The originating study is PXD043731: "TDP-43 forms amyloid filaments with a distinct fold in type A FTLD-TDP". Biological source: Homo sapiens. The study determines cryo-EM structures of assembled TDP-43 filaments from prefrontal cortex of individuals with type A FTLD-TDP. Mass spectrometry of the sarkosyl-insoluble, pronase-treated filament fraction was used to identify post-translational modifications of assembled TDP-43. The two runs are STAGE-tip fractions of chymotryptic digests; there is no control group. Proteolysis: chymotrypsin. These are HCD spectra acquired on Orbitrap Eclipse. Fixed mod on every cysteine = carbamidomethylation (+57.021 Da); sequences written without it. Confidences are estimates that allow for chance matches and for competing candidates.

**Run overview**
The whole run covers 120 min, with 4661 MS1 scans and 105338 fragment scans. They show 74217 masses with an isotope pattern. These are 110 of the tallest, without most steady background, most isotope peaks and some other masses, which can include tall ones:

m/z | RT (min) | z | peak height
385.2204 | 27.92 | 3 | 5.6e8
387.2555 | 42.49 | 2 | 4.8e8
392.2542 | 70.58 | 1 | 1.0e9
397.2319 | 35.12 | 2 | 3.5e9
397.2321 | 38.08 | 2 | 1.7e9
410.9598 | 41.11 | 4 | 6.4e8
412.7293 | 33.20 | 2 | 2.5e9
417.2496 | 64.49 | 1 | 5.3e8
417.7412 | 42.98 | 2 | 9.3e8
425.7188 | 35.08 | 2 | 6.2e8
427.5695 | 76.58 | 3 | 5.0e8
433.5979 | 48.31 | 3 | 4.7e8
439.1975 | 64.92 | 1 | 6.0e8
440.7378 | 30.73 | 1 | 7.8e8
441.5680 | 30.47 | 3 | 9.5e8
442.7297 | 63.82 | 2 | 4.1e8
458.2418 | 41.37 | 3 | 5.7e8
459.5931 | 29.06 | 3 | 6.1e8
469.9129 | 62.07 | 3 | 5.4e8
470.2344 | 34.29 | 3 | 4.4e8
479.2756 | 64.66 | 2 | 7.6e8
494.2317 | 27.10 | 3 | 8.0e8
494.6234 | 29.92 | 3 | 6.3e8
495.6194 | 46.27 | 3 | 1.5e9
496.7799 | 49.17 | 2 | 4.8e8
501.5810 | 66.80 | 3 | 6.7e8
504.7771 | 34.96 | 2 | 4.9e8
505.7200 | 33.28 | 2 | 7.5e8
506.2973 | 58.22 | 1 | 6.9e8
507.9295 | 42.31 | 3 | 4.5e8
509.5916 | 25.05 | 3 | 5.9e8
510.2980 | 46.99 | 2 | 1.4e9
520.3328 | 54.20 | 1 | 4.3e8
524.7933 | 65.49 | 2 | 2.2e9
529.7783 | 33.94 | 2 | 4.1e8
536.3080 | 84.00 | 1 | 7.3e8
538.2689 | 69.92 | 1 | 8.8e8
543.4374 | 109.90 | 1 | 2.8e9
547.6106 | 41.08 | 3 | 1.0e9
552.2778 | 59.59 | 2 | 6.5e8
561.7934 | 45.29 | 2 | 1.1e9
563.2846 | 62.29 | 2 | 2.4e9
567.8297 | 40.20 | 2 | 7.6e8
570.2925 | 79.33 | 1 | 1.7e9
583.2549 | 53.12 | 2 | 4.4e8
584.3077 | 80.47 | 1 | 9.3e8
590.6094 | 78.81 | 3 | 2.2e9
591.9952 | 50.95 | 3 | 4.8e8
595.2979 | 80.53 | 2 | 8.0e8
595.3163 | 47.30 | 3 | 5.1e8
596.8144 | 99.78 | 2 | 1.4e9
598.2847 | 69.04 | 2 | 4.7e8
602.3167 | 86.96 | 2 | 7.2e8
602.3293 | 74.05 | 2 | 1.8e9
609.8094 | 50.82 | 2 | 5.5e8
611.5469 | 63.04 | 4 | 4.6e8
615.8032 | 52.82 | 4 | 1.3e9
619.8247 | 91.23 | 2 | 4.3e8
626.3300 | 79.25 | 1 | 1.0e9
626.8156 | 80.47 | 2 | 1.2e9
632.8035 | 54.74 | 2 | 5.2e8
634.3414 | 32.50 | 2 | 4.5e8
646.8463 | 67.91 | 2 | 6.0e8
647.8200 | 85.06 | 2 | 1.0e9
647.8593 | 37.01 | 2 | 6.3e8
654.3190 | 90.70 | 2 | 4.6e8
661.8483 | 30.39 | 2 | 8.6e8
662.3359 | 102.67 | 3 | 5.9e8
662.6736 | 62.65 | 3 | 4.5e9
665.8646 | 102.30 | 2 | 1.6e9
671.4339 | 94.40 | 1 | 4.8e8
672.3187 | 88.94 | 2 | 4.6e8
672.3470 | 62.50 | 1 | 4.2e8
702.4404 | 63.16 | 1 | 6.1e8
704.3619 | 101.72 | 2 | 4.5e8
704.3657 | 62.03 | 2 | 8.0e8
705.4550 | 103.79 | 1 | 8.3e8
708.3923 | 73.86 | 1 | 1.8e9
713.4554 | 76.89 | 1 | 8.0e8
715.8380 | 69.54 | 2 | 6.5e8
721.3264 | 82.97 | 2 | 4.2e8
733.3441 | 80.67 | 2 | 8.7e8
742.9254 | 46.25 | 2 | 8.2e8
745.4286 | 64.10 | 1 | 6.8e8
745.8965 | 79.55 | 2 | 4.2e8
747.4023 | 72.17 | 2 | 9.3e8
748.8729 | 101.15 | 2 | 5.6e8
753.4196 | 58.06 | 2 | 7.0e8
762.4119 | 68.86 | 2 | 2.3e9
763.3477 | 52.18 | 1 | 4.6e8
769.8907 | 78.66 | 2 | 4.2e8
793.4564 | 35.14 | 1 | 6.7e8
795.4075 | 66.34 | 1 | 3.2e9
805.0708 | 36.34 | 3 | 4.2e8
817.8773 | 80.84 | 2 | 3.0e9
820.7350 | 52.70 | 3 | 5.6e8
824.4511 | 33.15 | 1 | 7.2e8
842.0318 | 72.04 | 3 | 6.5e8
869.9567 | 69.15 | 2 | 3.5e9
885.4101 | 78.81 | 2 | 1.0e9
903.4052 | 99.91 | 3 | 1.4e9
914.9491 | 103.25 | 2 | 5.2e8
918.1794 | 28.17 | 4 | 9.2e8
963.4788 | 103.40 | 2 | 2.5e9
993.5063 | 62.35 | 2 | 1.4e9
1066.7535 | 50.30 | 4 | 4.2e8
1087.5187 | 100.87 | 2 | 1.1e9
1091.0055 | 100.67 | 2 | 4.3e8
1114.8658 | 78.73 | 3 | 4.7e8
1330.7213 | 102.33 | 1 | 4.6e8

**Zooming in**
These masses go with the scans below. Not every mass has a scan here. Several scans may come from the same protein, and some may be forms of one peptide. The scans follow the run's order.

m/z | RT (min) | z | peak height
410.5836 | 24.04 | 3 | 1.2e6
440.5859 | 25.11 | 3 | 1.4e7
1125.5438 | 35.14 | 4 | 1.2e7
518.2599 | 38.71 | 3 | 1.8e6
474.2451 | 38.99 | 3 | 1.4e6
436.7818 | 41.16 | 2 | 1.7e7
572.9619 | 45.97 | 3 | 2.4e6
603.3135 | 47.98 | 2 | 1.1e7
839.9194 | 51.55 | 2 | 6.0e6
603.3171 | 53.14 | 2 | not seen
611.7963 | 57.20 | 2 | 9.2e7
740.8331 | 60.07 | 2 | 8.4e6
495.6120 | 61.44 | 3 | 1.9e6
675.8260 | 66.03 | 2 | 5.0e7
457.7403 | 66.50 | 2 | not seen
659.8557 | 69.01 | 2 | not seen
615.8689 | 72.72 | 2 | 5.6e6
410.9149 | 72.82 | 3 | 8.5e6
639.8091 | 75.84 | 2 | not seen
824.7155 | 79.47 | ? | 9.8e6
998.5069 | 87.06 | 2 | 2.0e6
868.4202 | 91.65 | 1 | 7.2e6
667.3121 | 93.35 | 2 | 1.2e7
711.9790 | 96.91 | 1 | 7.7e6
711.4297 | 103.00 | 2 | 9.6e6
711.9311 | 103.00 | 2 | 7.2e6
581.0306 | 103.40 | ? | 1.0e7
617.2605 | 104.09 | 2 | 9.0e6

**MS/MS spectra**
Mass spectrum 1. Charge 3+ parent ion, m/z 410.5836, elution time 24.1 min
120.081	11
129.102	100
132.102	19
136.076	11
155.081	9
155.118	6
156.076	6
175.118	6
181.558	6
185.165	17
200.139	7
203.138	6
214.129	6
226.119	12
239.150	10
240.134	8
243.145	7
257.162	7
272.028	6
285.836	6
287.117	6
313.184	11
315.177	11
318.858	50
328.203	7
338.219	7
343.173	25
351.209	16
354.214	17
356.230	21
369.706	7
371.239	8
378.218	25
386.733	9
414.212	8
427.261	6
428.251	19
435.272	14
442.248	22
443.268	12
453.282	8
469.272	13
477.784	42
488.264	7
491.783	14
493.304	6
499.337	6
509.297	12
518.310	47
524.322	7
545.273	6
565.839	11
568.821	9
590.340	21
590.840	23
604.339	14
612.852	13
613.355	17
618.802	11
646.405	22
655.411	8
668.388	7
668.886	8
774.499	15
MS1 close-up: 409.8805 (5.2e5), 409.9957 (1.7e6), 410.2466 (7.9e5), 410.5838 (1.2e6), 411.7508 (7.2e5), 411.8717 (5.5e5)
Match: VIDQKKPVRF
Match confidence: almost certain
From: Obg-like ATPase 1 (OLA1, Q9NTK5)
Interpreted peaks:
120.081	11	imm. F
129.102	100	none
132.102	19	none
136.076	11	none
155.081	9	none
155.118	6	none
156.076	6	none
175.118	6	none
181.558	6	none
185.165	17	a2
200.139	7	none
203.138	6	none
214.129	6	none
226.119	12	none
239.150	10	none
240.134	8	none
243.145	7	none
257.162	7	none
272.028	6	none
285.836	6	none
287.117	6	none
313.184	11	none
315.177	11	none
318.858	50	none
328.203	7	none
338.219	7	none
343.173	25	none
351.209	16	none
354.214	17	none
356.230	21	none
369.706	7	none
371.239	8	none
378.218	25	none
386.733	9	none
414.212	8	none
427.261	6	none
428.251	19	none
435.272	14	none
442.248	22	none
443.268	12	y7-NH3++
453.282	8	none
469.272	13	none
477.784	42	none
488.264	7	none
491.783	14	none
493.304	6	none
499.337	6	none
509.297	12	y8++
518.310	47	y4
524.322	7	b9-NH3++
545.273	6	none
565.839	11	y9++
568.821	9	none
590.340	21	none
590.840	23	none
604.339	14	none
612.852	13	none
613.355	17	none
618.802	11	none
646.405	22	y5
655.411	8	none
668.388	7	none
668.886	8	none
774.499	15	y6

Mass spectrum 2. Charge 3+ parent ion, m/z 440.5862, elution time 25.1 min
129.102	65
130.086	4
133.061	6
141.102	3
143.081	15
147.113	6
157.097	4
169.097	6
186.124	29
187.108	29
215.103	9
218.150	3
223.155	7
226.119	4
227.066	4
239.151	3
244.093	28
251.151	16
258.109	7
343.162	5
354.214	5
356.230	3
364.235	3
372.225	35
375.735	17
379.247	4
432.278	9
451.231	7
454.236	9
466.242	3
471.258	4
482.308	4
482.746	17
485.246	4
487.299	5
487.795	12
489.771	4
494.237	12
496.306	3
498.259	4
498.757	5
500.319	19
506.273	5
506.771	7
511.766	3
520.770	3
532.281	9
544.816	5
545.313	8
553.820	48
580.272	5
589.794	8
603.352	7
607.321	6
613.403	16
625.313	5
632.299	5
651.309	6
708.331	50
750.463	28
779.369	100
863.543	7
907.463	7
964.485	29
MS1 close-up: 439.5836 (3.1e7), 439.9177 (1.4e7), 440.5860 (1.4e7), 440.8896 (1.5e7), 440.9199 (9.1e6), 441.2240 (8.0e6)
Match: GGVDQIHIKPGAK
Match confidence: almost certain
From: rRNA 2'-O-methyltransferase fibrillarin (FBL, P22087)
Interpreted peaks:
129.102	65	y1-H2O
130.086	4	y1-NH3
133.061	6	none
141.102	3	none
143.081	15	none
147.113	6	y1
157.097	4	none
169.097	6	none
186.124	29	a3
187.108	29	none
215.103	9	none
218.150	3	y2
223.155	7	none
226.119	4	int PGA
227.066	4	none
239.151	3	none
244.093	28	none
251.151	16	none
258.109	7	none
343.162	5	int VDQ
354.214	5	y4-H2O
356.230	3	none
364.235	3	int IHI
372.225	35	y4
375.735	17	y7++
379.247	4	int HIK
432.278	9	y8++
451.231	7	none
454.236	9	none
466.242	3	none
471.258	4	none
482.308	4	none
482.746	17	none
485.246	4	none
487.299	5	none
487.795	12	y9-NH3++
489.771	4	none
494.237	12	int DQIH
496.306	3	y9++
498.259	4	none
498.757	5	none
500.319	19	y5
506.273	5	none
506.771	7	none
511.766	3	none
520.770	3	none
532.281	9	none
544.816	5	y10-H2O++
545.313	8	none
553.820	48	y10++
580.272	5	none
589.794	8	none
603.352	7	y11++
607.321	6	none
613.403	16	y6
625.313	5	none
632.299	5	none
651.309	6	none
708.331	50	none
750.463	28	y7
779.369	100	none
863.543	7	y8
907.463	7	none
964.485	29	none

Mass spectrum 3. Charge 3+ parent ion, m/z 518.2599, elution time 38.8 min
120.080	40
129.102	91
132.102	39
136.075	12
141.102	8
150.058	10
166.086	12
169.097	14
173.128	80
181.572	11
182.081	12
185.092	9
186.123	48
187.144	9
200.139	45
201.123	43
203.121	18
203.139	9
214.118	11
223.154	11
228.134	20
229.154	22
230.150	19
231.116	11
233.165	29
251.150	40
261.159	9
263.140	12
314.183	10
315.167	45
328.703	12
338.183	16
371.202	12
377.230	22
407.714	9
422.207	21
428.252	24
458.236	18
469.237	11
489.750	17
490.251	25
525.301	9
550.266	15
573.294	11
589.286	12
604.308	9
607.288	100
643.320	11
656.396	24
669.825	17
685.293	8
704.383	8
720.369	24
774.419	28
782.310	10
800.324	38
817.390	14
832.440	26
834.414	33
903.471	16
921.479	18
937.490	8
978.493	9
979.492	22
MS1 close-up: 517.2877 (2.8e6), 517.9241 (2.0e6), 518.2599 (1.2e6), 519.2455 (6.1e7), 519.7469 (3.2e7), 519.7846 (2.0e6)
Match: LHSMTDDPPTTKPL
Match confidence: almost certain
From: NADH dehydrogenase [ubiquinone] 1 alpha subcomplex subunit 12 (NDUFA12, Q9UI09)
Interpreted peaks:
120.080	40	none
129.102	91	none
132.102	39	y1
136.075	12	none
141.102	8	none
150.058	10	none
166.086	12	none
169.097	14	none
173.128	80	none
181.572	11	none
182.081	12	none
185.092	9	none
186.123	48	none
187.144	9	none
200.139	45	none
201.123	43	none
203.121	18	none
203.139	9	none
214.118	11	none
223.154	11	a2
228.134	20	none
229.154	22	y2
230.150	19	none
231.116	11	none
233.165	29	none
251.150	40	b2
261.159	9	none
263.140	12	none
314.183	10	none
315.167	45	none
328.703	12	y6++
338.183	16	b3
371.202	12	none
377.230	22	y7++
407.714	9	none
422.207	21	none
428.252	24	none
458.236	18	none
469.237	11	none
489.750	17	none
490.251	25	none
525.301	9	none
550.266	15	none
573.294	11	none
589.286	12	none
604.308	9	none
607.288	100	none
643.320	11	none
656.396	24	y6
669.825	17	none
685.293	8	b6
704.383	8	none
720.369	24	none
774.419	28	none
782.310	10	b7-H2O
800.324	38	b7
817.390	14	none
832.440	26	none
834.414	33	none
903.471	16	none
921.479	18	none
937.490	8	none
978.493	9	none
979.492	22	none

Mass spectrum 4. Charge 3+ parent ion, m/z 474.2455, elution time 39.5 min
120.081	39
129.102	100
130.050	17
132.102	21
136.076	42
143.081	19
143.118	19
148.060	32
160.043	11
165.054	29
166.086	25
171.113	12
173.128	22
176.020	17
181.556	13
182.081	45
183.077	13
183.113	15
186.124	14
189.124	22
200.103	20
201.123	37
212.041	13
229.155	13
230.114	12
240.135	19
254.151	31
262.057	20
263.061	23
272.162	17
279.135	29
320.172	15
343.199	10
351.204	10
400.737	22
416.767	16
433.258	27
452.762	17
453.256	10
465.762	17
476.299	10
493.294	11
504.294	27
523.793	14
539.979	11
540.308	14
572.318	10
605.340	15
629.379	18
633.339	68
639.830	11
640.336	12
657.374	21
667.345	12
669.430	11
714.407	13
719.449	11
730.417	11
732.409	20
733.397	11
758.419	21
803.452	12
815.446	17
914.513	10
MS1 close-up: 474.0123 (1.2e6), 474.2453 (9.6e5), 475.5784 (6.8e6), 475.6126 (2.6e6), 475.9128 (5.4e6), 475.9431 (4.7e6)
Match: AAGKIHTDFEKGF
Match confidence: about even
From: Obg-like ATPase 1 (OLA1, Q9NTK5), if the peptide is right
Interpreted peaks:
120.081	39	imm. F
129.102	100	none
130.050	17	none
132.102	21	none
136.076	42	none
143.081	19	b2
143.118	19	none
148.060	32	none
160.043	11	none
165.054	29	none
166.086	25	y1
171.113	12	none
173.128	22	none
176.020	17	none
181.556	13	none
182.081	45	none
183.077	13	none
183.113	15	none
186.124	14	none
189.124	22	none
200.103	20	b3
201.123	37	none
212.041	13	none
229.155	13	none
230.114	12	none
240.135	19	none
254.151	31	none
262.057	20	none
263.061	23	none
272.162	17	none
279.135	29	none
320.172	15	none
343.199	10	none
351.204	10	y3
400.737	22	none
416.767	16	none
433.258	27	none
452.762	17	none
453.256	10	none
465.762	17	none
476.299	10	none
493.294	11	none
504.294	27	none
523.793	14	none
539.979	11	none
540.308	14	none
572.318	10	none
605.340	15	none
629.379	18	none
633.339	68	none
639.830	11	y11++
640.336	12	y11++ iso1
657.374	21	none
667.345	12	none
669.430	11	none
714.407	13	none
719.449	11	none
730.417	11	none
732.409	20	none
733.397	11	none
758.419	21	none
803.452	12	none
815.446	17	none
914.513	10	none

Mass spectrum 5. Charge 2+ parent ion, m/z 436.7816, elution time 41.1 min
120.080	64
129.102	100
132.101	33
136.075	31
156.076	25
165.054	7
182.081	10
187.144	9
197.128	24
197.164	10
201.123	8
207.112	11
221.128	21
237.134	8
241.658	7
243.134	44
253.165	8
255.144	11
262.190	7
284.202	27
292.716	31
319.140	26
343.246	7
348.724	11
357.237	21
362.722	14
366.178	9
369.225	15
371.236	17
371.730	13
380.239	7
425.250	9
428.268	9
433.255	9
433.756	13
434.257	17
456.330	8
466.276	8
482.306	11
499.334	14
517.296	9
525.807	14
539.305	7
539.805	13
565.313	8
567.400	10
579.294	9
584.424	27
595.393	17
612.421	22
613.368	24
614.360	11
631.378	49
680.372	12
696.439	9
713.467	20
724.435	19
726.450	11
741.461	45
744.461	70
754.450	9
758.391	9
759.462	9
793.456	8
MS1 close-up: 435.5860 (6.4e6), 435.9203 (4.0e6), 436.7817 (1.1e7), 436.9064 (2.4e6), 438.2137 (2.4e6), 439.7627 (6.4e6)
Match: KIRTIEL
Match confidence: almost certain
From: Ras-related protein Rab-1A (RAB1A, P62820) (or a close relative)
Interpreted peaks:
120.080	64	none
129.102	100	none
132.101	33	y1
136.075	31	none
156.076	25	none
165.054	7	none
182.081	10	none
187.144	9	none
197.128	24	none
197.164	10	none
201.123	8	none
207.112	11	none
221.128	21	none
237.134	8	none
241.658	7	b4-NH3++
243.134	44	y2-H2O
253.165	8	none
255.144	11	none
262.190	7	none
284.202	27	none
292.716	31	none
319.140	26	none
343.246	7	none
348.724	11	none
357.237	21	none
362.722	14	b6-NH3++
366.178	9	none
369.225	15	none
371.236	17	b6++
371.730	13	none
380.239	7	none
425.250	9	none
428.268	9	precursor-NH3++
433.255	9	none
433.756	13	none
434.257	17	none
456.330	8	none
466.276	8	none
482.306	11	b4-NH3
499.334	14	b4
517.296	9	none
525.807	14	none
539.305	7	none
539.805	13	none
565.313	8	none
567.400	10	none
579.294	9	none
584.424	27	a5
595.393	17	b5-NH3
612.421	22	b5
613.368	24	y5-H2O
614.360	11	y5-NH3
631.378	49	y5
680.372	12	none
696.439	9	none
713.467	20	a6
724.435	19	b6-NH3
726.450	11	y6-H2O
741.461	45	b6
744.461	70	y6
754.450	9	none
758.391	9	none
759.462	9	none
793.456	8	none

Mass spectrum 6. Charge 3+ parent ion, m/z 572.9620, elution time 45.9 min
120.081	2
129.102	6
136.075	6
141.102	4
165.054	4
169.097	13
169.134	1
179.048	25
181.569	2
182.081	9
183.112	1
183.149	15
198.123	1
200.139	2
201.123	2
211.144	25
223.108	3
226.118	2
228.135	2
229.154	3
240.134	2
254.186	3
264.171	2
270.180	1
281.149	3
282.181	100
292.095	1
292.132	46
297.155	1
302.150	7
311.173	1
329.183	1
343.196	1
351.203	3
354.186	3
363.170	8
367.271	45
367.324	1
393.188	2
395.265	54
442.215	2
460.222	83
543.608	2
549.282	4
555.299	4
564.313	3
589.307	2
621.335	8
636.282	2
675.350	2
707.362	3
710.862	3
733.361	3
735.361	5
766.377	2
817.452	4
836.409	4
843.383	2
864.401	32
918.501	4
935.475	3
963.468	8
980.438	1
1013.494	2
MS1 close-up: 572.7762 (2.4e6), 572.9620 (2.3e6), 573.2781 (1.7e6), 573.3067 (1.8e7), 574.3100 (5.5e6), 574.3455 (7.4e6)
Match: APQAAGKIHTDFEKGF
Match confidence: highly likely
From: Obg-like ATPase 1 (OLA1, Q9NTK5)
Interpreted peaks:
120.081	2	imm. F
129.102	6	none
136.075	6	none
141.102	4	a2
165.054	4	none
169.097	13	b2
169.134	1	none
179.048	25	none
181.569	2	none
182.081	9	none
183.112	1	none
183.149	15	none
198.123	1	none
200.139	2	none
201.123	2	none
211.144	25	none
223.108	3	y2
226.118	2	none
228.135	2	none
229.154	3	none
240.134	2	none
254.186	3	none
264.171	2	none
270.180	1	none
281.149	3	none
282.181	100	none
292.095	1	none
292.132	46	none
297.155	1	b3
302.150	7	none
311.173	1	none
329.183	1	none
343.196	1	none
351.203	3	y3
354.186	3	none
363.170	8	none
367.271	45	none
367.324	1	none
393.188	2	none
395.265	54	none
442.215	2	none
460.222	83	none
543.608	2	none
549.282	4	y15+++
555.299	4	none
564.313	3	none
589.307	2	none
621.335	8	none
636.282	2	none
675.350	2	y12++
707.362	3	none
710.862	3	y13++
733.361	3	none
735.361	5	none
766.377	2	y14-NH3++
817.452	4	none
836.409	4	none
843.383	2	y7
864.401	32	none
918.501	4	none
935.475	3	none
963.468	8	none
980.438	1	y8
1013.494	2	none

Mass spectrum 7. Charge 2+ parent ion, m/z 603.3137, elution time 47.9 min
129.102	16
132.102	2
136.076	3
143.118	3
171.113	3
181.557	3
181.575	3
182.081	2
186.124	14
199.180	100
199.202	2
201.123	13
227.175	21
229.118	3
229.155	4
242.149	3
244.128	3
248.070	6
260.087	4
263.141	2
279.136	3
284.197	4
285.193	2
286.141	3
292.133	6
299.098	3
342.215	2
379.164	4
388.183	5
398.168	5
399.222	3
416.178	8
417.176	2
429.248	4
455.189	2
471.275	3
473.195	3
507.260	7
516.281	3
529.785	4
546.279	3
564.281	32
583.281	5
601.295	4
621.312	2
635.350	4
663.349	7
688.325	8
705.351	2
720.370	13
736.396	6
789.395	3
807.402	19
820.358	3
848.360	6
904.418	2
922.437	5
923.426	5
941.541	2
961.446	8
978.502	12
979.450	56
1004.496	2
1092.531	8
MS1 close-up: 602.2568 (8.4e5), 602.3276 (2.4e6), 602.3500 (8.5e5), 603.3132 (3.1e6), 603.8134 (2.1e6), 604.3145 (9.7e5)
Match: LIGDSGVGKSCL
Match confidence: almost certain
From: Ras-related protein Rab-1A (RAB1A, P62820) (or a close relative)
Interpreted peaks:
129.102	16	none
132.102	2	y1
136.076	3	none
143.118	3	int IG-CO
171.113	3	int IG
181.557	3	none
181.575	3	none
182.081	2	none
186.124	14	int GK
199.180	100	a2
199.202	2	none
201.123	13	none
227.175	21	b2
229.118	3	none
229.155	4	none
242.149	3	none
244.128	3	int SGV
248.070	6	int SC
260.087	4	int GDS
263.141	2	none
279.136	3	none
284.197	4	b3
285.193	2	int VGK
286.141	3	none
292.133	6	y2
299.098	3	none
342.215	2	int GVGK
379.164	4	y3
388.183	5	none
398.168	5	none
399.222	3	b4
416.178	8	none
417.176	2	none
429.248	4	none
455.189	2	none
471.275	3	none
473.195	3	none
507.260	7	y4
516.281	3	none
529.785	4	none
546.279	3	none
564.281	32	y5
583.281	5	none
601.295	4	none
621.312	2	none
635.350	4	none
663.349	7	y6
688.325	8	none
705.351	2	none
720.370	13	y7
736.396	6	none
789.395	3	y8-H2O
807.402	19	y8
820.358	3	none
848.360	6	none
904.418	2	y9-H2O
922.437	5	y9
923.426	5	none
941.541	2	none
961.446	8	y10-H2O
978.502	12	none
979.450	56	y10
1004.496	2	none
1092.531	8	y11
Probable co-eluting peptide: DLGGQTSIRPY (2+), giving y1 182.08, b2 229.12, y2 279.14, b3 286.14, y5 635.35, y6 736.40, y9 978.50

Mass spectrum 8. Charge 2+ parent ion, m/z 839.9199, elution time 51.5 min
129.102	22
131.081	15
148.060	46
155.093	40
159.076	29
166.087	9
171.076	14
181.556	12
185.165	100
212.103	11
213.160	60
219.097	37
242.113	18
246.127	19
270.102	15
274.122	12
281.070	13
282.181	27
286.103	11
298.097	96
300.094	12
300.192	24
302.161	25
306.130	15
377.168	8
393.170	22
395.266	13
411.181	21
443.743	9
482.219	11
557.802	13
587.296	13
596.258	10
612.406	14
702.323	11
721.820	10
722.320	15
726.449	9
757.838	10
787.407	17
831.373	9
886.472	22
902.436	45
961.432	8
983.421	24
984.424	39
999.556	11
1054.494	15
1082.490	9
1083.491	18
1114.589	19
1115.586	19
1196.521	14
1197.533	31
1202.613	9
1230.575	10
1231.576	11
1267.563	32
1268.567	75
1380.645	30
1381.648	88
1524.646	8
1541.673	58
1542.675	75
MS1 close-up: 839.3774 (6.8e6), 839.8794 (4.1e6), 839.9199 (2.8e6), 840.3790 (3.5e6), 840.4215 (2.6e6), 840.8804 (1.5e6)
Match: VISIKANCIDSTASAE
Match confidence: almost certain
From: rRNA 2'-O-methyltransferase fibrillarin (FBL, P22087)
Interpreted peaks:
129.102	22	none
131.081	15	none
148.060	46	y1
155.093	40	none
159.076	29	none
166.087	9	none
171.076	14	none
181.556	12	none
185.165	100	a2
212.103	11	none
213.160	60	b2
219.097	37	y2
242.113	18	none
246.127	19	none
270.102	15	none
274.122	12	none
281.070	13	none
282.181	27	b3-H2O
286.103	11	none
298.097	96	none
300.094	12	none
300.192	24	b3
302.161	25	none
306.130	15	y3
377.168	8	y4
393.170	22	none
395.266	13	b4-H2O
411.181	21	none
443.743	9	b8++
482.219	11	none
557.802	13	b10++
587.296	13	none
596.258	10	none
612.406	14	b6
702.323	11	none
721.820	10	none
722.320	15	none
726.449	9	b7
757.838	10	none
787.407	17	none
831.373	9	none
886.472	22	b8
902.436	45	none
961.432	8	none
983.421	24	none
984.424	39	none
999.556	11	b9
1054.494	15	none
1082.490	9	none
1083.491	18	none
1114.589	19	b10
1115.586	19	b10 iso1
1196.521	14	none
1197.533	31	none
1202.613	9	none
1230.575	10	none
1231.576	11	none
1267.563	32	none
1268.567	75	none
1380.645	30	none
1381.648	88	none
1524.646	8	none
1541.673	58	none
1542.675	75	none

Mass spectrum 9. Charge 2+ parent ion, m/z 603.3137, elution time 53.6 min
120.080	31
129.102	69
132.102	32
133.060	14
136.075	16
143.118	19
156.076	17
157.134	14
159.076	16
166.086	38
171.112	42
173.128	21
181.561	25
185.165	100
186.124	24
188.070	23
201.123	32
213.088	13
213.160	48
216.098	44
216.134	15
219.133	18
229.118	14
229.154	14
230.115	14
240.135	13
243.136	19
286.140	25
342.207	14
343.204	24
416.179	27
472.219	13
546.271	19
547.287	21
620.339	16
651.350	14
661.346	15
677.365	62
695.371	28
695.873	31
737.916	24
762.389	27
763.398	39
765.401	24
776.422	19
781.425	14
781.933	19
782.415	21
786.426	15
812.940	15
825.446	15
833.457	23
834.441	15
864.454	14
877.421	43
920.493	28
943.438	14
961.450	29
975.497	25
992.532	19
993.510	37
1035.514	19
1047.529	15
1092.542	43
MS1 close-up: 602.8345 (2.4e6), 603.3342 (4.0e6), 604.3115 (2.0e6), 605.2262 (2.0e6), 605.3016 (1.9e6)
Match: IGDSGVGKSCLL
Match confidence: highly likely
Close rivals: IGDSGVGKTCVL (less likely)
The fragments do not clearly separate these candidates.
From: Ras-related protein Rab-1A (RAB1A, P62820) (or a close relative)
Interpreted peaks for the first candidate:
120.080	31	none
129.102	69	none
132.102	32	y1
133.060	14	none
136.075	16	none
143.118	19	a2
156.076	17	none
157.134	14	none
159.076	16	none
166.086	38	none
171.112	42	b2
173.128	21	none
181.561	25	none
185.165	100	none
186.124	24	none
188.070	23	none
201.123	32	none
213.088	13	none
213.160	48	none
216.098	44	none
216.134	15	none
219.133	18	none
229.118	14	none
229.154	14	none
230.115	14	none
240.135	13	none
243.136	19	none
286.140	25	b3
342.207	14	none
343.204	24	none
416.179	27	none
472.219	13	b10-H2O++
546.271	19	none
547.287	21	none
620.339	16	y5
651.350	14	none
661.346	15	none
677.365	62	y6
695.371	28	none
695.873	31	none
737.916	24	none
762.389	27	none
763.398	39	none
765.401	24	none
776.422	19	y7
781.425	14	none
781.933	19	none
782.415	21	none
786.426	15	none
812.940	15	none
825.446	15	none
833.457	23	y8
834.441	15	none
864.454	14	none
877.421	43	none
920.493	28	y9
943.438	14	b10-H2O
961.450	29	b10
975.497	25	none
992.532	19	none
993.510	37	none
1035.514	19	y10
1047.529	15	none
1092.542	43	y11

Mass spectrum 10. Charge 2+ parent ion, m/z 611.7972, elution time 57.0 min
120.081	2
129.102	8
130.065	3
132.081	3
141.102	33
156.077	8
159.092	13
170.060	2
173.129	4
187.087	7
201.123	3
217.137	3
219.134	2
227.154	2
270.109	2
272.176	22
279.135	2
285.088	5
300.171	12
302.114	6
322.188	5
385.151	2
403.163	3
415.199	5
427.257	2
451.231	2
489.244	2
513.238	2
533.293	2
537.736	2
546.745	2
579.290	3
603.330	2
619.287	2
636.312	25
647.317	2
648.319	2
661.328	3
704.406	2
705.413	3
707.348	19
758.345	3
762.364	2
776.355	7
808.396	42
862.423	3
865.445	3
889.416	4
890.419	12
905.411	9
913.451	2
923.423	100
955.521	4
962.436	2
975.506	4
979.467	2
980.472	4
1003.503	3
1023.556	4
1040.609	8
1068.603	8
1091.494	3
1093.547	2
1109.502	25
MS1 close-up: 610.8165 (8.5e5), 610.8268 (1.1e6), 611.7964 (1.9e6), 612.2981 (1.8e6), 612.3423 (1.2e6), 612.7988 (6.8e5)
Match: IWDTAGQERF
Match confidence: about even
Close rivals: LWDTAGQERF (less likely)
These differ only by I and L, which have the same mass.
From: Ras-related protein Rab-1A (RAB1A, P62820) (or a close relative)
Interpreted peaks for the first candidate:
120.081	2	imm. F
129.102	8	none
130.065	3	none
132.081	3	none
141.102	33	none
156.077	8	none
159.092	13	imm. W
170.060	2	none
173.129	4	none
187.087	7	none
201.123	3	none
217.137	3	none
219.134	2	none
227.154	2	none
270.109	2	none
272.176	22	a2
279.135	2	none
285.088	5	none
300.171	12	b2
302.114	6	int WD
322.188	5	y2
385.151	2	int WDT-H2O
403.163	3	int WDT
415.199	5	b3
427.257	2	none
451.231	2	y3
489.244	2	none
513.238	2	none
533.293	2	none
537.736	2	none
546.745	2	y9-NH3++
579.290	3	y4
603.330	2	none
619.287	2	y5-NH3
636.312	25	y5
647.317	2	none
648.319	2	none
661.328	3	none
704.406	2	none
705.413	3	none
707.348	19	y6
758.345	3	none
762.364	2	none
776.355	7	none
808.396	42	y7
862.423	3	none
865.445	3	none
889.416	4	none
890.419	12	none
905.411	9	y8-H2O
913.451	2	none
923.423	100	y8
955.521	4	none
962.436	2	none
975.506	4	none
979.467	2	none
980.472	4	none
1003.503	3	none
1023.556	4	none
1040.609	8	none
1068.603	8	none
1091.494	3	y9-H2O
1093.547	2	none
1109.502	25	y9

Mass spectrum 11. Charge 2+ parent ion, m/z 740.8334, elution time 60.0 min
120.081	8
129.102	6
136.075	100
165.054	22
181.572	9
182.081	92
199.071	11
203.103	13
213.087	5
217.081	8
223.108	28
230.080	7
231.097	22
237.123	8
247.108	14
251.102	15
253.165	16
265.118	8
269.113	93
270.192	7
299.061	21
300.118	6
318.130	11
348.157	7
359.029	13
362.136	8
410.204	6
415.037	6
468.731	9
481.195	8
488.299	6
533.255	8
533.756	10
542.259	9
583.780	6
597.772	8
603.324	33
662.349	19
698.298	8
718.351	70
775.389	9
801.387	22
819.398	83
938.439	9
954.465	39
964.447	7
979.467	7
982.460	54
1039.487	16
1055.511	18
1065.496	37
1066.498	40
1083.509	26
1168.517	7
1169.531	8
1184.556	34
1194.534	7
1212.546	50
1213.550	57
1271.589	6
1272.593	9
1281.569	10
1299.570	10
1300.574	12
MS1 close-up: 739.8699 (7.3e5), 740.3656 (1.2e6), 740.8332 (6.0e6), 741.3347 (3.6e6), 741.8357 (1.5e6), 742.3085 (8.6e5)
Match: LRFADDTYTESY
Match confidence: almost certain
From: Ras-related protein Rab-1A (RAB1A, P62820) (or a close relative)
Interpreted peaks:
120.081	8	imm. F
129.102	6	none
136.075	100	imm. Y
165.054	22	none
181.572	9	none
182.081	92	y1
199.071	11	int DT-H2O
203.103	13	int TE-CO
213.087	5	int TE-H2O
217.081	8	int DT
223.108	28	none
230.080	7	none
231.097	22	int TE
237.123	8	int TY-CO
247.108	14	int TY-H2O
251.102	15	y2-H2O
253.165	16	b2-NH3
265.118	8	int TY
269.113	93	y2
270.192	7	b2
299.061	21	none
300.118	6	int TES-H2O
318.130	11	int TES
348.157	7	none
359.029	13	none
362.136	8	none
410.204	6	b7++
415.037	6	none
468.731	9	none
481.195	8	y4-H2O
488.299	6	b4
533.255	8	b9-H2O++
533.756	10	b9-H2O++ iso1
542.259	9	b9++
583.780	6	none
597.772	8	b10-H2O++
603.324	33	b5
662.349	19	none
698.298	8	none
718.351	70	b6
775.389	9	none
801.387	22	b7-H2O
819.398	83	b7
938.439	9	none
954.465	39	a8
964.447	7	b8-H2O
979.467	7	none
982.460	54	b8
1039.487	16	none
1055.511	18	a9
1065.496	37	b9-H2O
1066.498	40	b9-H2O iso1
1083.509	26	b9
1168.517	7	none
1169.531	8	none
1184.556	34	a10
1194.534	7	b10-H2O
1212.546	50	b10
1213.550	57	b10 iso1
1271.589	6	none
1272.593	9	none
1281.569	10	b11-H2O
1299.570	10	none
1300.574	12	none

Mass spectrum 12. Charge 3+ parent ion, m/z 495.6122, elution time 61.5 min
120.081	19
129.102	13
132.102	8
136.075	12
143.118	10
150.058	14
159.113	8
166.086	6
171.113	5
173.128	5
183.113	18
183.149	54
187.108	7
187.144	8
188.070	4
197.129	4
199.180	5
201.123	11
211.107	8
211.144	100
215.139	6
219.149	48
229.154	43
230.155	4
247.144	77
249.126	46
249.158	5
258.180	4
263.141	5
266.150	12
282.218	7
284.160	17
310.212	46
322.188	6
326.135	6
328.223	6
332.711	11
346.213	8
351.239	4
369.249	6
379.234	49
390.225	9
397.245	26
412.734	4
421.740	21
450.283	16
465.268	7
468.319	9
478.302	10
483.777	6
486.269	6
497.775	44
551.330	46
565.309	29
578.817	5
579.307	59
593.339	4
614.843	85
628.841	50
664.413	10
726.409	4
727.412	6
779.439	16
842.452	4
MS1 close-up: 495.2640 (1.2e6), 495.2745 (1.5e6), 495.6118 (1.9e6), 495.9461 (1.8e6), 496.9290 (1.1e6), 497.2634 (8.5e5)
Match: GIEPGRRVEYVPL
Match confidence: almost certain
From: Acyl-CoA synthetase short-chain family member 3, mitochondrial (ACSS3, Q9H6R3)
Interpreted peaks:
120.081	19	none
129.102	13	none
132.102	8	y1
136.075	12	imm. Y
143.118	10	a2
150.058	14	none
159.113	8	none
166.086	6	none
171.113	5	b2
173.128	5	none
183.113	18	none
183.149	54	none
187.108	7	none
187.144	8	none
188.070	4	none
197.129	4	none
199.180	5	none
201.123	11	none
211.107	8	none
211.144	100	y2-H2O
215.139	6	none
219.149	48	none
229.154	43	y2
230.155	4	y2 iso1
247.144	77	none
249.126	46	none
249.158	5	none
258.180	4	none
263.141	5	none
266.150	12	none
282.218	7	none
284.160	17	none
310.212	46	y3-H2O
322.188	6	none
326.135	6	none
328.223	6	y3
332.711	11	none
346.213	8	none
351.239	4	none
369.249	6	none
379.234	49	none
390.225	9	none
397.245	26	none
412.734	4	none
421.740	21	none
450.283	16	none
465.268	7	none
468.319	9	none
478.302	10	none
483.777	6	none
486.269	6	none
497.775	44	b9++
551.330	46	none
565.309	29	none
578.817	5	none
579.307	59	b10++
593.339	4	y10++
614.843	85	none
628.841	50	b11++
664.413	10	none
726.409	4	none
727.412	6	none
779.439	16	none
842.452	4	none

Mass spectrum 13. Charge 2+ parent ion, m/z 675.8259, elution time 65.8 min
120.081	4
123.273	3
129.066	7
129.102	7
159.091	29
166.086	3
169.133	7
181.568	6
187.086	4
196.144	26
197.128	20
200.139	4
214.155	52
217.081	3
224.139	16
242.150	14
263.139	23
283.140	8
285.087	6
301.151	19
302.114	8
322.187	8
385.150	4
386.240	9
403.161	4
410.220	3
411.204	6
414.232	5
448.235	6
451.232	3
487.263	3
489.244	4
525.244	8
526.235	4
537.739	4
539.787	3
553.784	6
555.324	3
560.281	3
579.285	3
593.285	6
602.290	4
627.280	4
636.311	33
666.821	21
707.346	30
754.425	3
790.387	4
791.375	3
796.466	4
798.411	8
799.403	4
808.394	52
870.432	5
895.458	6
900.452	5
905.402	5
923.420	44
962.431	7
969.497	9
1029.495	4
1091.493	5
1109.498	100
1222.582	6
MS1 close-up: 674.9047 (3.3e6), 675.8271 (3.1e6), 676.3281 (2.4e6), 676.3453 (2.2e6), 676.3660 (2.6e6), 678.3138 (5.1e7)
Match: QIWDTAGQERF
Match confidence: about even
Close rivals: QLWDTAGQERF (less likely)
These differ only by I and L, which have the same mass.
From: Ras-related protein Rab-1A (RAB1A, P62820) (or a close relative)
Interpreted peaks for the first candidate:
120.081	4	imm. F
123.273	3	none
129.066	7	int AG
129.102	7	none
159.091	29	imm. W
166.086	3	y1
169.133	7	none
181.568	6	none
187.086	4	none
196.144	26	none
197.128	20	none
200.139	4	none
214.155	52	a2
217.081	3	int DT
224.139	16	b2-H2O
242.150	14	b2
263.139	23	none
283.140	8	none
285.087	6	none
301.151	19	none
302.114	8	int WD
322.187	8	y2
385.150	4	int WDT-H2O
386.240	9	none
403.161	4	int WDT
410.220	3	b3-H2O
411.204	6	b3-NH3
414.232	5	none
448.235	6	none
451.232	3	y3
487.263	3	none
489.244	4	none
525.244	8	b4-H2O
526.235	4	none
537.739	4	none
539.787	3	none
553.784	6	none
555.324	3	none
560.281	3	none
579.285	3	y4
593.285	6	b10++
602.290	4	none
627.280	4	b5-NH3
636.311	33	y5
666.821	21	precursor-H2O++
707.346	30	y6
754.425	3	none
790.387	4	y7-H2O
791.375	3	none
796.466	4	none
798.411	8	none
799.403	4	none
808.394	52	y7
870.432	5	none
895.458	6	none
900.452	5	none
905.402	5	y8-H2O
923.420	44	y8
962.431	7	none
969.497	9	none
1029.495	4	none
1091.493	5	y9-H2O
1109.498	100	y9
1222.582	6	y10

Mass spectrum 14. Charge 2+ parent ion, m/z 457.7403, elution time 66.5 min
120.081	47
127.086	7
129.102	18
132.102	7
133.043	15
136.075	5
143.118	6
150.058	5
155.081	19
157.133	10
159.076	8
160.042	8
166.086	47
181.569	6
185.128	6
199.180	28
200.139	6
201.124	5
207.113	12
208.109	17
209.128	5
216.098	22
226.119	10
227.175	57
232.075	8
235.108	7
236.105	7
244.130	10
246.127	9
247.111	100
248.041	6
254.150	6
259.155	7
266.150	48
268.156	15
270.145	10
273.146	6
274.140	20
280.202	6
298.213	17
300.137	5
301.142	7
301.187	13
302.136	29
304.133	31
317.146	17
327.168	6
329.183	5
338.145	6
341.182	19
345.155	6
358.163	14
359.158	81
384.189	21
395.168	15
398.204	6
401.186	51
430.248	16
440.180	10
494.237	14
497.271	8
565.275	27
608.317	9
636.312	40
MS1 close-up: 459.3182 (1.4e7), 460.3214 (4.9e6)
Match: AEHGVAALF
Match confidence: highly likely
From: Acyl-CoA synthetase short-chain family member 3, mitochondrial (ACSS3, Q9H6R3)
Interpreted peaks:
120.081	47	imm. F
127.086	7	none
129.102	18	none
132.102	7	none
133.043	15	none
136.075	5	none
143.118	6	none
150.058	5	none
155.081	19	none
157.133	10	none
159.076	8	none
160.042	8	none
166.086	47	y1
181.569	6	none
185.128	6	none
199.180	28	none
200.139	6	none
201.124	5	none
207.113	12	none
208.109	17	none
209.128	5	none
216.098	22	none
226.119	10	none
227.175	57	none
232.075	8	none
235.108	7	none
236.105	7	none
244.130	10	none
246.127	9	none
247.111	100	none
248.041	6	none
254.150	6	none
259.155	7	none
266.150	48	none
268.156	15	none
270.145	10	none
273.146	6	none
274.140	20	none
280.202	6	none
298.213	17	none
300.137	5	none
301.142	7	none
301.187	13	none
302.136	29	none
304.133	31	none
317.146	17	none
327.168	6	none
329.183	5	none
338.145	6	b3
341.182	19	none
345.155	6	none
358.163	14	none
359.158	81	none
384.189	21	none
395.168	15	b4
398.204	6	none
401.186	51	none
430.248	16	none
440.180	10	none
494.237	14	b5
497.271	8	none
565.275	27	b6
608.317	9	a7
636.312	40	b7

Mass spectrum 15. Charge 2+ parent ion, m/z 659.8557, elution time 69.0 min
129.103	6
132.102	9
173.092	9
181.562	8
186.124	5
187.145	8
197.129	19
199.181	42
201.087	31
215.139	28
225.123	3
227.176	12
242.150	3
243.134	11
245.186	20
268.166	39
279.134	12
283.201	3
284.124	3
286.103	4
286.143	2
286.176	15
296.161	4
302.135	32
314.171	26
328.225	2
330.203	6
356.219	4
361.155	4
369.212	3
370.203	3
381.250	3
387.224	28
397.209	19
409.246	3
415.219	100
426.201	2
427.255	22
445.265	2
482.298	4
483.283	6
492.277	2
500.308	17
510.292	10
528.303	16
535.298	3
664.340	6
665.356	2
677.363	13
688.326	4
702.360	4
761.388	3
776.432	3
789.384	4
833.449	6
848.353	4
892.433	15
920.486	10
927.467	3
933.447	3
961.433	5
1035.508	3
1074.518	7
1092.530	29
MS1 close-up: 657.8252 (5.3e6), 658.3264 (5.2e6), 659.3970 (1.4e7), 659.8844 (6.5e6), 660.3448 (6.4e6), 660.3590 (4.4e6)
Relative to scan 7, the neutral mass is about 113.08 Da heavier. Recurring here: that scan's b2 and y1. Shifted by that mass: that scan's y5 to 677.36 (y6 here), y6 to 776.43 (y7 here), y7 to 833.45 (y8 here), y8 to 920.49 (y9 here), y9 to 1035.51 (y10 here).
Match: LIGDSGVGKSCLL
Match confidence: highly likely
From: Ras-related protein Rab-1A (RAB1A, P62820) (or a close relative)
Interpreted peaks:
129.103	6	none
132.102	9	y1
173.092	9	none
181.562	8	none
186.124	5	none
187.145	8	none
197.129	19	none
199.181	42	a2
201.087	31	none
215.139	28	none
225.123	3	none
227.176	12	b2
242.150	3	none
243.134	11	none
245.186	20	y2
268.166	39	none
279.134	12	none
283.201	3	none
284.124	3	none
286.103	4	none
286.143	2	none
286.176	15	none
296.161	4	none
302.135	32	none
314.171	26	none
328.225	2	none
330.203	6	none
356.219	4	none
361.155	4	int SCL
369.212	3	none
370.203	3	none
381.250	3	none
387.224	28	none
397.209	19	none
409.246	3	none
415.219	100	none
426.201	2	none
427.255	22	none
445.265	2	none
482.298	4	none
483.283	6	none
492.277	2	none
500.308	17	none
510.292	10	none
528.303	16	none
535.298	3	none
664.340	6	none
665.356	2	none
677.363	13	y6
688.326	4	none
702.360	4	none
761.388	3	none
776.432	3	y7
789.384	4	none
833.449	6	y8
848.353	4	none
892.433	15	none
920.486	10	y9
927.467	3	none
933.447	3	none
961.433	5	none
1035.508	3	y10
1074.518	7	b11
1092.530	29	y11

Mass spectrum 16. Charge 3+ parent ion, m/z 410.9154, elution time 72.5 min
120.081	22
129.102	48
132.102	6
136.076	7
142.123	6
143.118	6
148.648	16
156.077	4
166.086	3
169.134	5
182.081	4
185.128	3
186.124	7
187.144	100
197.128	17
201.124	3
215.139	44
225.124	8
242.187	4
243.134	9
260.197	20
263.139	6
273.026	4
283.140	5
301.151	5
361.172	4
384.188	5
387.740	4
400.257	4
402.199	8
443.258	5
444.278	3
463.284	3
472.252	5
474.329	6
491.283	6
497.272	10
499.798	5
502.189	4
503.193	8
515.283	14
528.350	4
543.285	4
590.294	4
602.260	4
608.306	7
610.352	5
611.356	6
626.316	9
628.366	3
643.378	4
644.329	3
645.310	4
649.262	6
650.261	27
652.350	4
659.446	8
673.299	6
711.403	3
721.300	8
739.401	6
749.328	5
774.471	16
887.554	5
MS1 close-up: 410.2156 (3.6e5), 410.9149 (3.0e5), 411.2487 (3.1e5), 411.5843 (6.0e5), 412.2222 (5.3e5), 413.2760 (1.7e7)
Match: TIELDGKTIKL
Match confidence: almost certain
From: Ras-related protein Rab-1A (RAB1A, P62820) (or a close relative)
Interpreted peaks:
120.081	22	none
129.102	48	none
132.102	6	y1
136.076	7	none
142.123	6	none
143.118	6	none
148.648	16	none
156.077	4	none
166.086	3	none
169.134	5	none
182.081	4	none
185.128	3	none
186.124	7	none
187.144	100	y3++
197.128	17	b2-H2O
201.124	3	none
215.139	44	b2
225.124	8	none
242.187	4	y2-H2O
243.134	9	none
260.197	20	y2
263.139	6	none
273.026	4	none
283.140	5	none
301.151	5	int DGK
361.172	4	none
384.188	5	none
387.740	4	y7++
400.257	4	int GKTI
402.199	8	int DGKT
443.258	5	none
444.278	3	y8++
463.284	3	none
472.252	5	none
474.329	6	y4
491.283	6	none
497.272	10	none
499.798	5	y9-H2O++
502.189	4	none
503.193	8	none
515.283	14	none
528.350	4	none
543.285	4	none
590.294	4	none
602.260	4	none
608.306	7	none
610.352	5	none
611.356	6	none
626.316	9	none
628.366	3	none
643.378	4	none
644.329	3	none
645.310	4	none
649.262	6	none
650.261	27	none
652.350	4	none
659.446	8	y6
673.299	6	none
711.403	3	none
721.300	8	none
739.401	6	b7-H2O
749.328	5	none
774.471	16	y7
887.554	5	y8

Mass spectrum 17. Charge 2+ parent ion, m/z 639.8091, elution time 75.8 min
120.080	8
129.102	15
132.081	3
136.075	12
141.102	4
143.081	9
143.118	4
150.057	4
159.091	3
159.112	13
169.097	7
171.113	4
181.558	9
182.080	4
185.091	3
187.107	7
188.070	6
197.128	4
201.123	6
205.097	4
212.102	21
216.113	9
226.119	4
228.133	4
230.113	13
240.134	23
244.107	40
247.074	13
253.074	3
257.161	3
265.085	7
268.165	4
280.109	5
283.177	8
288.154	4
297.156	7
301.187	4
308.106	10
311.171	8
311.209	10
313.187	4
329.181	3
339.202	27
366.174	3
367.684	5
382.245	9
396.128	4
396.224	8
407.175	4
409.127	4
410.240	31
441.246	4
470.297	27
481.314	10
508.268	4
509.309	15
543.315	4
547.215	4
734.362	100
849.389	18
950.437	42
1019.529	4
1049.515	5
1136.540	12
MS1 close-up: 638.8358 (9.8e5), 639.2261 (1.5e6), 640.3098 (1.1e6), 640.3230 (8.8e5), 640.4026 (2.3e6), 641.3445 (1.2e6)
Match: AASVTDPERFW
Match confidence: almost certain
From: Acyl-CoA synthetase short-chain family member 3, mitochondrial (ACSS3, Q9H6R3)
Interpreted peaks:
120.080	8	imm. F
129.102	15	none
132.081	3	none
136.075	12	none
141.102	4	none
143.081	9	b2
143.118	4	none
150.057	4	none
159.091	3	imm. W
159.112	13	none
169.097	7	none
171.113	4	none
181.558	9	none
182.080	4	none
185.091	3	none
187.107	7	none
188.070	6	none
197.128	4	none
201.123	6	none
205.097	4	y1
212.102	21	b3-H2O
216.113	9	none
226.119	4	none
228.133	4	none
230.113	13	b3
240.134	23	none
244.107	40	none
247.074	13	none
253.074	3	none
257.161	3	none
265.085	7	none
268.165	4	none
280.109	5	none
283.177	8	none
288.154	4	int SVT
297.156	7	none
301.187	4	a4
308.106	10	none
311.171	8	b4-H2O
311.209	10	none
313.187	4	none
329.181	3	b4
339.202	27	none
366.174	3	none
367.684	5	y5++
382.245	9	none
396.128	4	none
396.224	8	none
407.175	4	none
409.127	4	none
410.240	31	none
441.246	4	none
470.297	27	none
481.314	10	none
508.268	4	y3
509.309	15	none
543.315	4	none
547.215	4	none
734.362	100	y5
849.389	18	y6
950.437	42	y7
1019.529	4	none
1049.515	5	y8
1136.540	12	y9

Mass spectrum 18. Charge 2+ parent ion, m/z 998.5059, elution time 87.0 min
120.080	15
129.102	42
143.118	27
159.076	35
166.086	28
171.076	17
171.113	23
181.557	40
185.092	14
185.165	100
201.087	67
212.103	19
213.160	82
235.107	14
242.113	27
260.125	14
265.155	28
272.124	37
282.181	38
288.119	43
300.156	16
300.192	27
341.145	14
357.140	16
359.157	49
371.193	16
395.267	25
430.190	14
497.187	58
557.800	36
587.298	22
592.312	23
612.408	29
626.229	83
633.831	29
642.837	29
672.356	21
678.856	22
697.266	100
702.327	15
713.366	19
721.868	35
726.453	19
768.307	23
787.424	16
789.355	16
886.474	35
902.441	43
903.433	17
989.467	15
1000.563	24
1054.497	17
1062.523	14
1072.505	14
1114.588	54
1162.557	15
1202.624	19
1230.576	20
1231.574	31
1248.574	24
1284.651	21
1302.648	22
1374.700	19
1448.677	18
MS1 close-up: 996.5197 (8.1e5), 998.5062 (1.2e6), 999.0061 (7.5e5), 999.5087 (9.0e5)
Relative to scan 8, the neutral mass is about 317.17 Da heavier. Shared peaks include scan 8's b2, b3, b6, b7, b8, b10 and b10++.
Match: VISIKANCIDSTASAEAVF
Match confidence: almost certain
From: rRNA 2'-O-methyltransferase fibrillarin (FBL, P22087)
Interpreted peaks:
120.080	15	imm. F
129.102	42	none
143.118	27	none
159.076	35	none
166.086	28	y1
171.076	17	none
171.113	23	none
181.557	40	none
185.092	14	none
185.165	100	a2
201.087	67	none
212.103	19	none
213.160	82	b2
235.107	14	none
242.113	27	int STA-H2O
260.125	14	int STA
265.155	28	y2
272.124	37	int AEA
282.181	38	b3-H2O
288.119	43	int SAE
300.156	16	int EAV
300.192	27	b3
341.145	14	none
357.140	16	none
359.157	49	int ASAE
371.193	16	int AEAV
395.267	25	b4-H2O
430.190	14	none
497.187	58	none
557.800	36	b10++
587.298	22	none
592.312	23	b11-H2O++
612.408	29	b6
626.229	83	none
633.831	29	none
642.837	29	b12-H2O++
672.356	21	none
678.856	22	none
697.266	100	none
702.327	15	none
713.366	19	none
721.868	35	b14-H2O++
726.453	19	b7
768.307	23	none
787.424	16	none
789.355	16	none
886.474	35	b8
902.441	43	none
903.433	17	none
989.467	15	none
1000.563	24	none
1054.497	17	none
1062.523	14	none
1072.505	14	none
1114.588	54	b10
1162.557	15	none
1202.624	19	none
1230.576	20	none
1231.574	31	none
1248.574	24	none
1284.651	21	b12-H2O
1302.648	22	none
1374.700	19	none
1448.677	18	none

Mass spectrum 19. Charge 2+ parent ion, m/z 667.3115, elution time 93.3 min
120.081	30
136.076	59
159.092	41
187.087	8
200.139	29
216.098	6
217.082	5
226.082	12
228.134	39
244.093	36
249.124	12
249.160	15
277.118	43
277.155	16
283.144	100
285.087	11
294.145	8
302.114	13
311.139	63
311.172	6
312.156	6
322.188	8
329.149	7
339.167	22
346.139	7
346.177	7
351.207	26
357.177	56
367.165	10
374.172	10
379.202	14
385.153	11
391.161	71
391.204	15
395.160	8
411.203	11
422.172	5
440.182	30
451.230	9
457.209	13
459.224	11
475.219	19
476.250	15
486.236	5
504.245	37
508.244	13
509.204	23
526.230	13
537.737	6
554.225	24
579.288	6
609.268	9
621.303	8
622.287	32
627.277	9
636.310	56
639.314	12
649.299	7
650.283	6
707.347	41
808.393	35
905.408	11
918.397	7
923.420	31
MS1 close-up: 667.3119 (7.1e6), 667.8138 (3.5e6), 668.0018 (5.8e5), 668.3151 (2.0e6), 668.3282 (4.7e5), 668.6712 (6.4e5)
Match: (pyro)-QIWDTAGQERF
Match confidence: about even
Close rivals: (pyro)-QLWDTAGQERF (less likely)
These differ only by I and L, which have the same mass.
From: Ras-related protein Rab-1A (RAB1A, P62820) (or a close relative)
Interpreted peaks for the first candidate:
120.081	30	imm. F
136.076	59	none
159.092	41	imm. W
187.087	8	none
200.139	29	none
216.098	6	none
217.082	5	none
226.082	12	none
228.134	39	none
244.093	36	none
249.124	12	none
249.160	15	none
277.118	43	none
277.155	16	none
283.144	100	none
285.087	11	none
294.145	8	none
302.114	13	none
311.139	63	none
311.172	6	none
312.156	6	none
322.188	8	y2
329.149	7	none
339.167	22	none
346.139	7	none
346.177	7	none
351.207	26	none
357.177	56	none
367.165	10	none
374.172	10	none
379.202	14	none
385.153	11	none
391.161	71	none
391.204	15	none
395.160	8	none
411.203	11	b3
422.172	5	none
440.182	30	none
451.230	9	y3
457.209	13	none
459.224	11	none
475.219	19	none
476.250	15	none
486.236	5	none
504.245	37	none
508.244	13	none
509.204	23	b4-NH3
526.230	13	b4
537.737	6	none
554.225	24	none
579.288	6	y4
609.268	9	b5-H2O
621.303	8	none
622.287	32	none
627.277	9	b5
636.310	56	y5
639.314	12	none
649.299	7	none
650.283	6	none
707.347	41	y6
808.393	35	y7
905.408	11	y8-H2O
918.397	7	none
923.420	31	y8

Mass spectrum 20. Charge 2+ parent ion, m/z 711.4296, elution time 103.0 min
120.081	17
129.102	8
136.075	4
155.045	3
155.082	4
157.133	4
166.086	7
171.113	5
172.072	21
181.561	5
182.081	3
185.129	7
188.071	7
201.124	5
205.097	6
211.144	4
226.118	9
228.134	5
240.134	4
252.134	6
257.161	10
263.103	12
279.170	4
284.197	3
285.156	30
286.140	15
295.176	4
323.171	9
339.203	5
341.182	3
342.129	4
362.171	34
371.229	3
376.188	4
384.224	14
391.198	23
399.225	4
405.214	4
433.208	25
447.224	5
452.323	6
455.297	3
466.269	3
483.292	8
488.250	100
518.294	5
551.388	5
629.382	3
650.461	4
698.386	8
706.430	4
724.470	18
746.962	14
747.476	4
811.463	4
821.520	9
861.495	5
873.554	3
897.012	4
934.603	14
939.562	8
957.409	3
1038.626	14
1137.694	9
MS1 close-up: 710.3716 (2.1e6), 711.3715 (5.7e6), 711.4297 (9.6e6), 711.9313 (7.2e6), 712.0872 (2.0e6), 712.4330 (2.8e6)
Match: GNIVVKLPLPPGAF
Match confidence: almost certain
From: Acyl-CoA synthetase short-chain family member 3, mitochondrial (ACSS3, Q9H6R3)
Interpreted peaks:
120.081	17	imm. F
129.102	8	none
136.075	4	none
155.045	3	b2-NH3
155.082	4	int PG
157.133	4	none
166.086	7	y1
171.113	5	none
172.072	21	b2
181.561	5	none
182.081	3	none
185.129	7	none
188.071	7	none
201.124	5	none
205.097	6	none
211.144	4	int LP
226.118	9	int PGA
228.134	5	int NI
240.134	4	none
252.134	6	int PPG
257.161	10	a3
263.103	12	none
279.170	4	none
284.197	3	none
285.156	30	b3
286.140	15	none
295.176	4	none
323.171	9	int PPGA
339.203	5	none
341.182	3	none
342.129	4	none
362.171	34	none
371.229	3	none
376.188	4	none
384.224	14	b4
391.198	23	y4
399.225	4	none
405.214	4	none
433.208	25	none
447.224	5	none
452.323	6	int KLPL
455.297	3	a5
466.269	3	b5-NH3
483.292	8	b5
488.250	100	y5
518.294	5	none
551.388	5	none
629.382	3	none
650.461	4	none
698.386	8	y7
706.430	4	none
724.470	18	b7
746.962	14	none
747.476	4	none
811.463	4	y8
821.520	9	b8
861.495	5	none
873.554	3	none
897.012	4	none
934.603	14	b9
939.562	8	y9
957.409	3	none
1038.626	14	y10
1137.694	9	y11

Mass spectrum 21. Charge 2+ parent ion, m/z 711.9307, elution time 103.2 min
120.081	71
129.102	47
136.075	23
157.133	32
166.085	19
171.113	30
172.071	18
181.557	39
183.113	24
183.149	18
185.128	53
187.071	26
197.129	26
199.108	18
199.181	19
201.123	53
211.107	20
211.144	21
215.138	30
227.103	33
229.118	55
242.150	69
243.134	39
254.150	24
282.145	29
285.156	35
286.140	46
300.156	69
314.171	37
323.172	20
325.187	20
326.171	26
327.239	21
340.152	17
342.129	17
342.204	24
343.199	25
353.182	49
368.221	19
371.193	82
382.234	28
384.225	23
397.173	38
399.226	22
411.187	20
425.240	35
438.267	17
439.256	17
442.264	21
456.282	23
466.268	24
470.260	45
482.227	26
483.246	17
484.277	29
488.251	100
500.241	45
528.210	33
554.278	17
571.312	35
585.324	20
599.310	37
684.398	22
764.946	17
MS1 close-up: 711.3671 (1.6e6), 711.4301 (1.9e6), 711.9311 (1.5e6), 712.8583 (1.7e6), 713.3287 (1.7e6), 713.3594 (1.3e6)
Match: GNIVVKLPLPPGAF as its M+1 isotope
Match confidence: less likely
Close rivals: IAGELDLPILKVAA (less likely)
The fragments do not clearly separate these candidates.
From: Acyl-CoA synthetase short-chain family member 3, mitochondrial (ACSS3, Q9H6R3), if the peptide is right
Interpreted peaks for the first candidate:
120.081	71	imm. F
129.102	47	none
136.075	23	none
157.133	32	none
166.085	19	y1
171.113	30	none
172.071	18	b2
181.557	39	none
183.113	24	none
183.149	18	none
185.128	53	none
187.071	26	none
197.129	26	none
199.108	18	none
199.181	19	none
201.123	53	none
211.107	20	none
211.144	21	none
215.138	30	none
227.103	33	none
229.118	55	none
242.150	69	none
243.134	39	none
254.150	24	none
282.145	29	none
285.156	35	b3
286.140	46	none
300.156	69	none
314.171	37	none
323.172	20	none
325.187	20	none
326.171	26	none
327.239	21	none
340.152	17	none
342.129	17	none
342.204	24	none
343.199	25	none
353.182	49	none
368.221	19	none
371.193	82	none
382.234	28	none
384.225	23	b4
397.173	38	none
399.226	22	none
411.187	20	none
425.240	35	none
438.267	17	none
439.256	17	none
442.264	21	none
456.282	23	none
466.268	24	b5-NH3
470.260	45	none
482.227	26	none
483.246	17	none
484.277	29	none
488.251	100	y5
500.241	45	none
528.210	33	none
554.278	17	none
571.312	35	none
585.324	20	none
599.310	37	none
684.398	22	none
764.946	17	none

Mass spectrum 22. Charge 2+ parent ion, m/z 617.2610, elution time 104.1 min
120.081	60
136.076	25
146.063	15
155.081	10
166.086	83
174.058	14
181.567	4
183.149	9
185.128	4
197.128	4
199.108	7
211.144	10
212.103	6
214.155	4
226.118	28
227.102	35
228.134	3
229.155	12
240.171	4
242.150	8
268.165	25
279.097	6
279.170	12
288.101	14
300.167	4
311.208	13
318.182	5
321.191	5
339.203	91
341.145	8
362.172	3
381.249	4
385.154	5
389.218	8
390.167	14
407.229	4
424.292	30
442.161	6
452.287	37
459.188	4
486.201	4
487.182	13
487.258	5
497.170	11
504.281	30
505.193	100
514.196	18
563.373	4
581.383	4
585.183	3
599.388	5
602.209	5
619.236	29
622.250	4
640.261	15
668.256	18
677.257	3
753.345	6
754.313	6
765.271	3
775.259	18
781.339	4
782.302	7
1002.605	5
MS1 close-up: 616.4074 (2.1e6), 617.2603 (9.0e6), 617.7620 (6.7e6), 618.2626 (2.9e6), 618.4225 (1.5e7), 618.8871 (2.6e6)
Match: (ac)-MNPEYDYLF
Match confidence: almost certain
From: Ras-related protein Rab-1A (RAB1A, P62820) (or a close relative)
Interpreted peaks:
120.081	60	imm. F
136.076	25	imm. Y
146.063	15	a1
155.081	10	none
166.086	83	y1
174.058	14	b1
181.567	4	none
183.149	9	none
185.128	4	none
197.128	4	none
199.108	7	none
211.144	10	none
212.103	6	none
214.155	4	none
226.118	28	none
227.102	35	none
228.134	3	none
229.155	12	none
240.171	4	none
242.150	8	none
268.165	25	none
279.097	6	none
279.170	12	y2
288.101	14	b2
300.167	4	none
311.208	13	none
318.182	5	none
321.191	5	none
339.203	91	none
341.145	8	int NPE
362.172	3	none
381.249	4	none
385.154	5	b3
389.218	8	none
390.167	14	int PEY
407.229	4	none
424.292	30	none
442.161	6	int YDY
452.287	37	none
459.188	4	none
486.201	4	a4
487.182	13	none
487.258	5	none
497.170	11	b4-NH3
504.281	30	none
505.193	100	int PEYD
514.196	18	b4
563.373	4	none
581.383	4	none
585.183	3	none
599.388	5	none
602.209	5	none
619.236	29	none
622.250	4	none
640.261	15	none
668.256	18	int PEYDY
677.257	3	b5
753.345	6	none
754.313	6	none
765.271	3	none
775.259	18	b6-NH3
781.339	4	int PEYDYL
782.302	7	none
1002.605	5	none

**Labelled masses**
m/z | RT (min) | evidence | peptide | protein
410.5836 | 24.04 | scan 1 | VIDQKKPVRF | OLA1
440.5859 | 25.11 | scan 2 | GGVDQIHIKPGAK | FBL
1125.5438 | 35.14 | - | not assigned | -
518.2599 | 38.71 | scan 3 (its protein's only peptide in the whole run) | LHSMTDDPPTTKPL | NDUFA12 (rests on one peptide)
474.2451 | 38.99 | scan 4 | AAGKIHTDFEKGF (only a guess) | OLA1, if the peptide is right
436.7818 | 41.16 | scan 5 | KIRTIEL | RAB1A (or a close relative)
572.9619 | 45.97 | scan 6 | APQAAGKIHTDFEKGF | OLA1
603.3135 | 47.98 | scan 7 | LIGDSGVGKSCL | RAB1A (or a close relative)
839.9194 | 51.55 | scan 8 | VISIKANCIDSTASAE | FBL
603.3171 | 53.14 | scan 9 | IGDSGVGKSCLL | RAB1A (or a close relative)
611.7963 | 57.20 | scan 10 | IWDTAGQERF (I or L uncertain) | RAB1A (or a close relative)
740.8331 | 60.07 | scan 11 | LRFADDTYTESY | RAB1A (or a close relative)
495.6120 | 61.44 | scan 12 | GIEPGRRVEYVPL | ACSS3
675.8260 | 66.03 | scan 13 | QIWDTAGQERF (I or L uncertain) | RAB1A (or a close relative)
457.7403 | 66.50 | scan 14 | AEHGVAALF | ACSS3
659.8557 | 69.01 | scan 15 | LIGDSGVGKSCLL | RAB1A (or a close relative)
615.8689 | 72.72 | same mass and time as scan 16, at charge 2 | TIELDGKTIKL | RAB1A (or a close relative)
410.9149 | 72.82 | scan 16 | TIELDGKTIKL | RAB1A (or a close relative)
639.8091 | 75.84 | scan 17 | AASVTDPERFW | ACSS3
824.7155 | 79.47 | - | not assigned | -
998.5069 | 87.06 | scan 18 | VISIKANCIDSTASAEAVF | FBL
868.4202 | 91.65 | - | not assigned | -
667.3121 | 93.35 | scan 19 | (pyro)-QIWDTAGQERF (I or L uncertain) | RAB1A (or a close relative)
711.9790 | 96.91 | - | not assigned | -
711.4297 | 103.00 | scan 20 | GNIVVKLPLPPGAF | ACSS3
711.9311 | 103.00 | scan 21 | GNIVVKLPLPPGAF as its M+1 isotope (only a guess) | ACSS3, if the peptide is right
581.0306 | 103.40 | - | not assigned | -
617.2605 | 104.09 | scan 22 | (ac)-MNPEYDYLF | RAB1A (or a close relative)

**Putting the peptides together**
- Scans 1 and 6: 2 peptides of Obg-like ATPase 1 (OLA1, Q9NTK5). These scans cover residues 193-202 and 327-342 of its 396 residues. Scan 4 may belong here too.
- Scans 2, 8 and 18: 3 peptides of rRNA 2'-O-methyltransferase fibrillarin (FBL, P22087). These scans cover residues 150-162 and 261-279 of its 321 residues.
- Scans 5, 7, 9, 10, 11, 13, 15, 16, 19 and 22: 9 peptides of Ras-related protein Rab-1A (RAB1A, P62820). These scans cover residues 4-12, 16-40 and 49-73 of its 205 residues. Each could also come from a close relative.
- Scans 12, 14, 17 and 20: 4 peptides of Acyl-CoA synthetase short-chain family member 3, mitochondrial (ACSS3, Q9H6R3). These scans cover residues 67-77, 225-237, 383-391 and 500-513 of its 686 residues. Scan 21 may belong here too.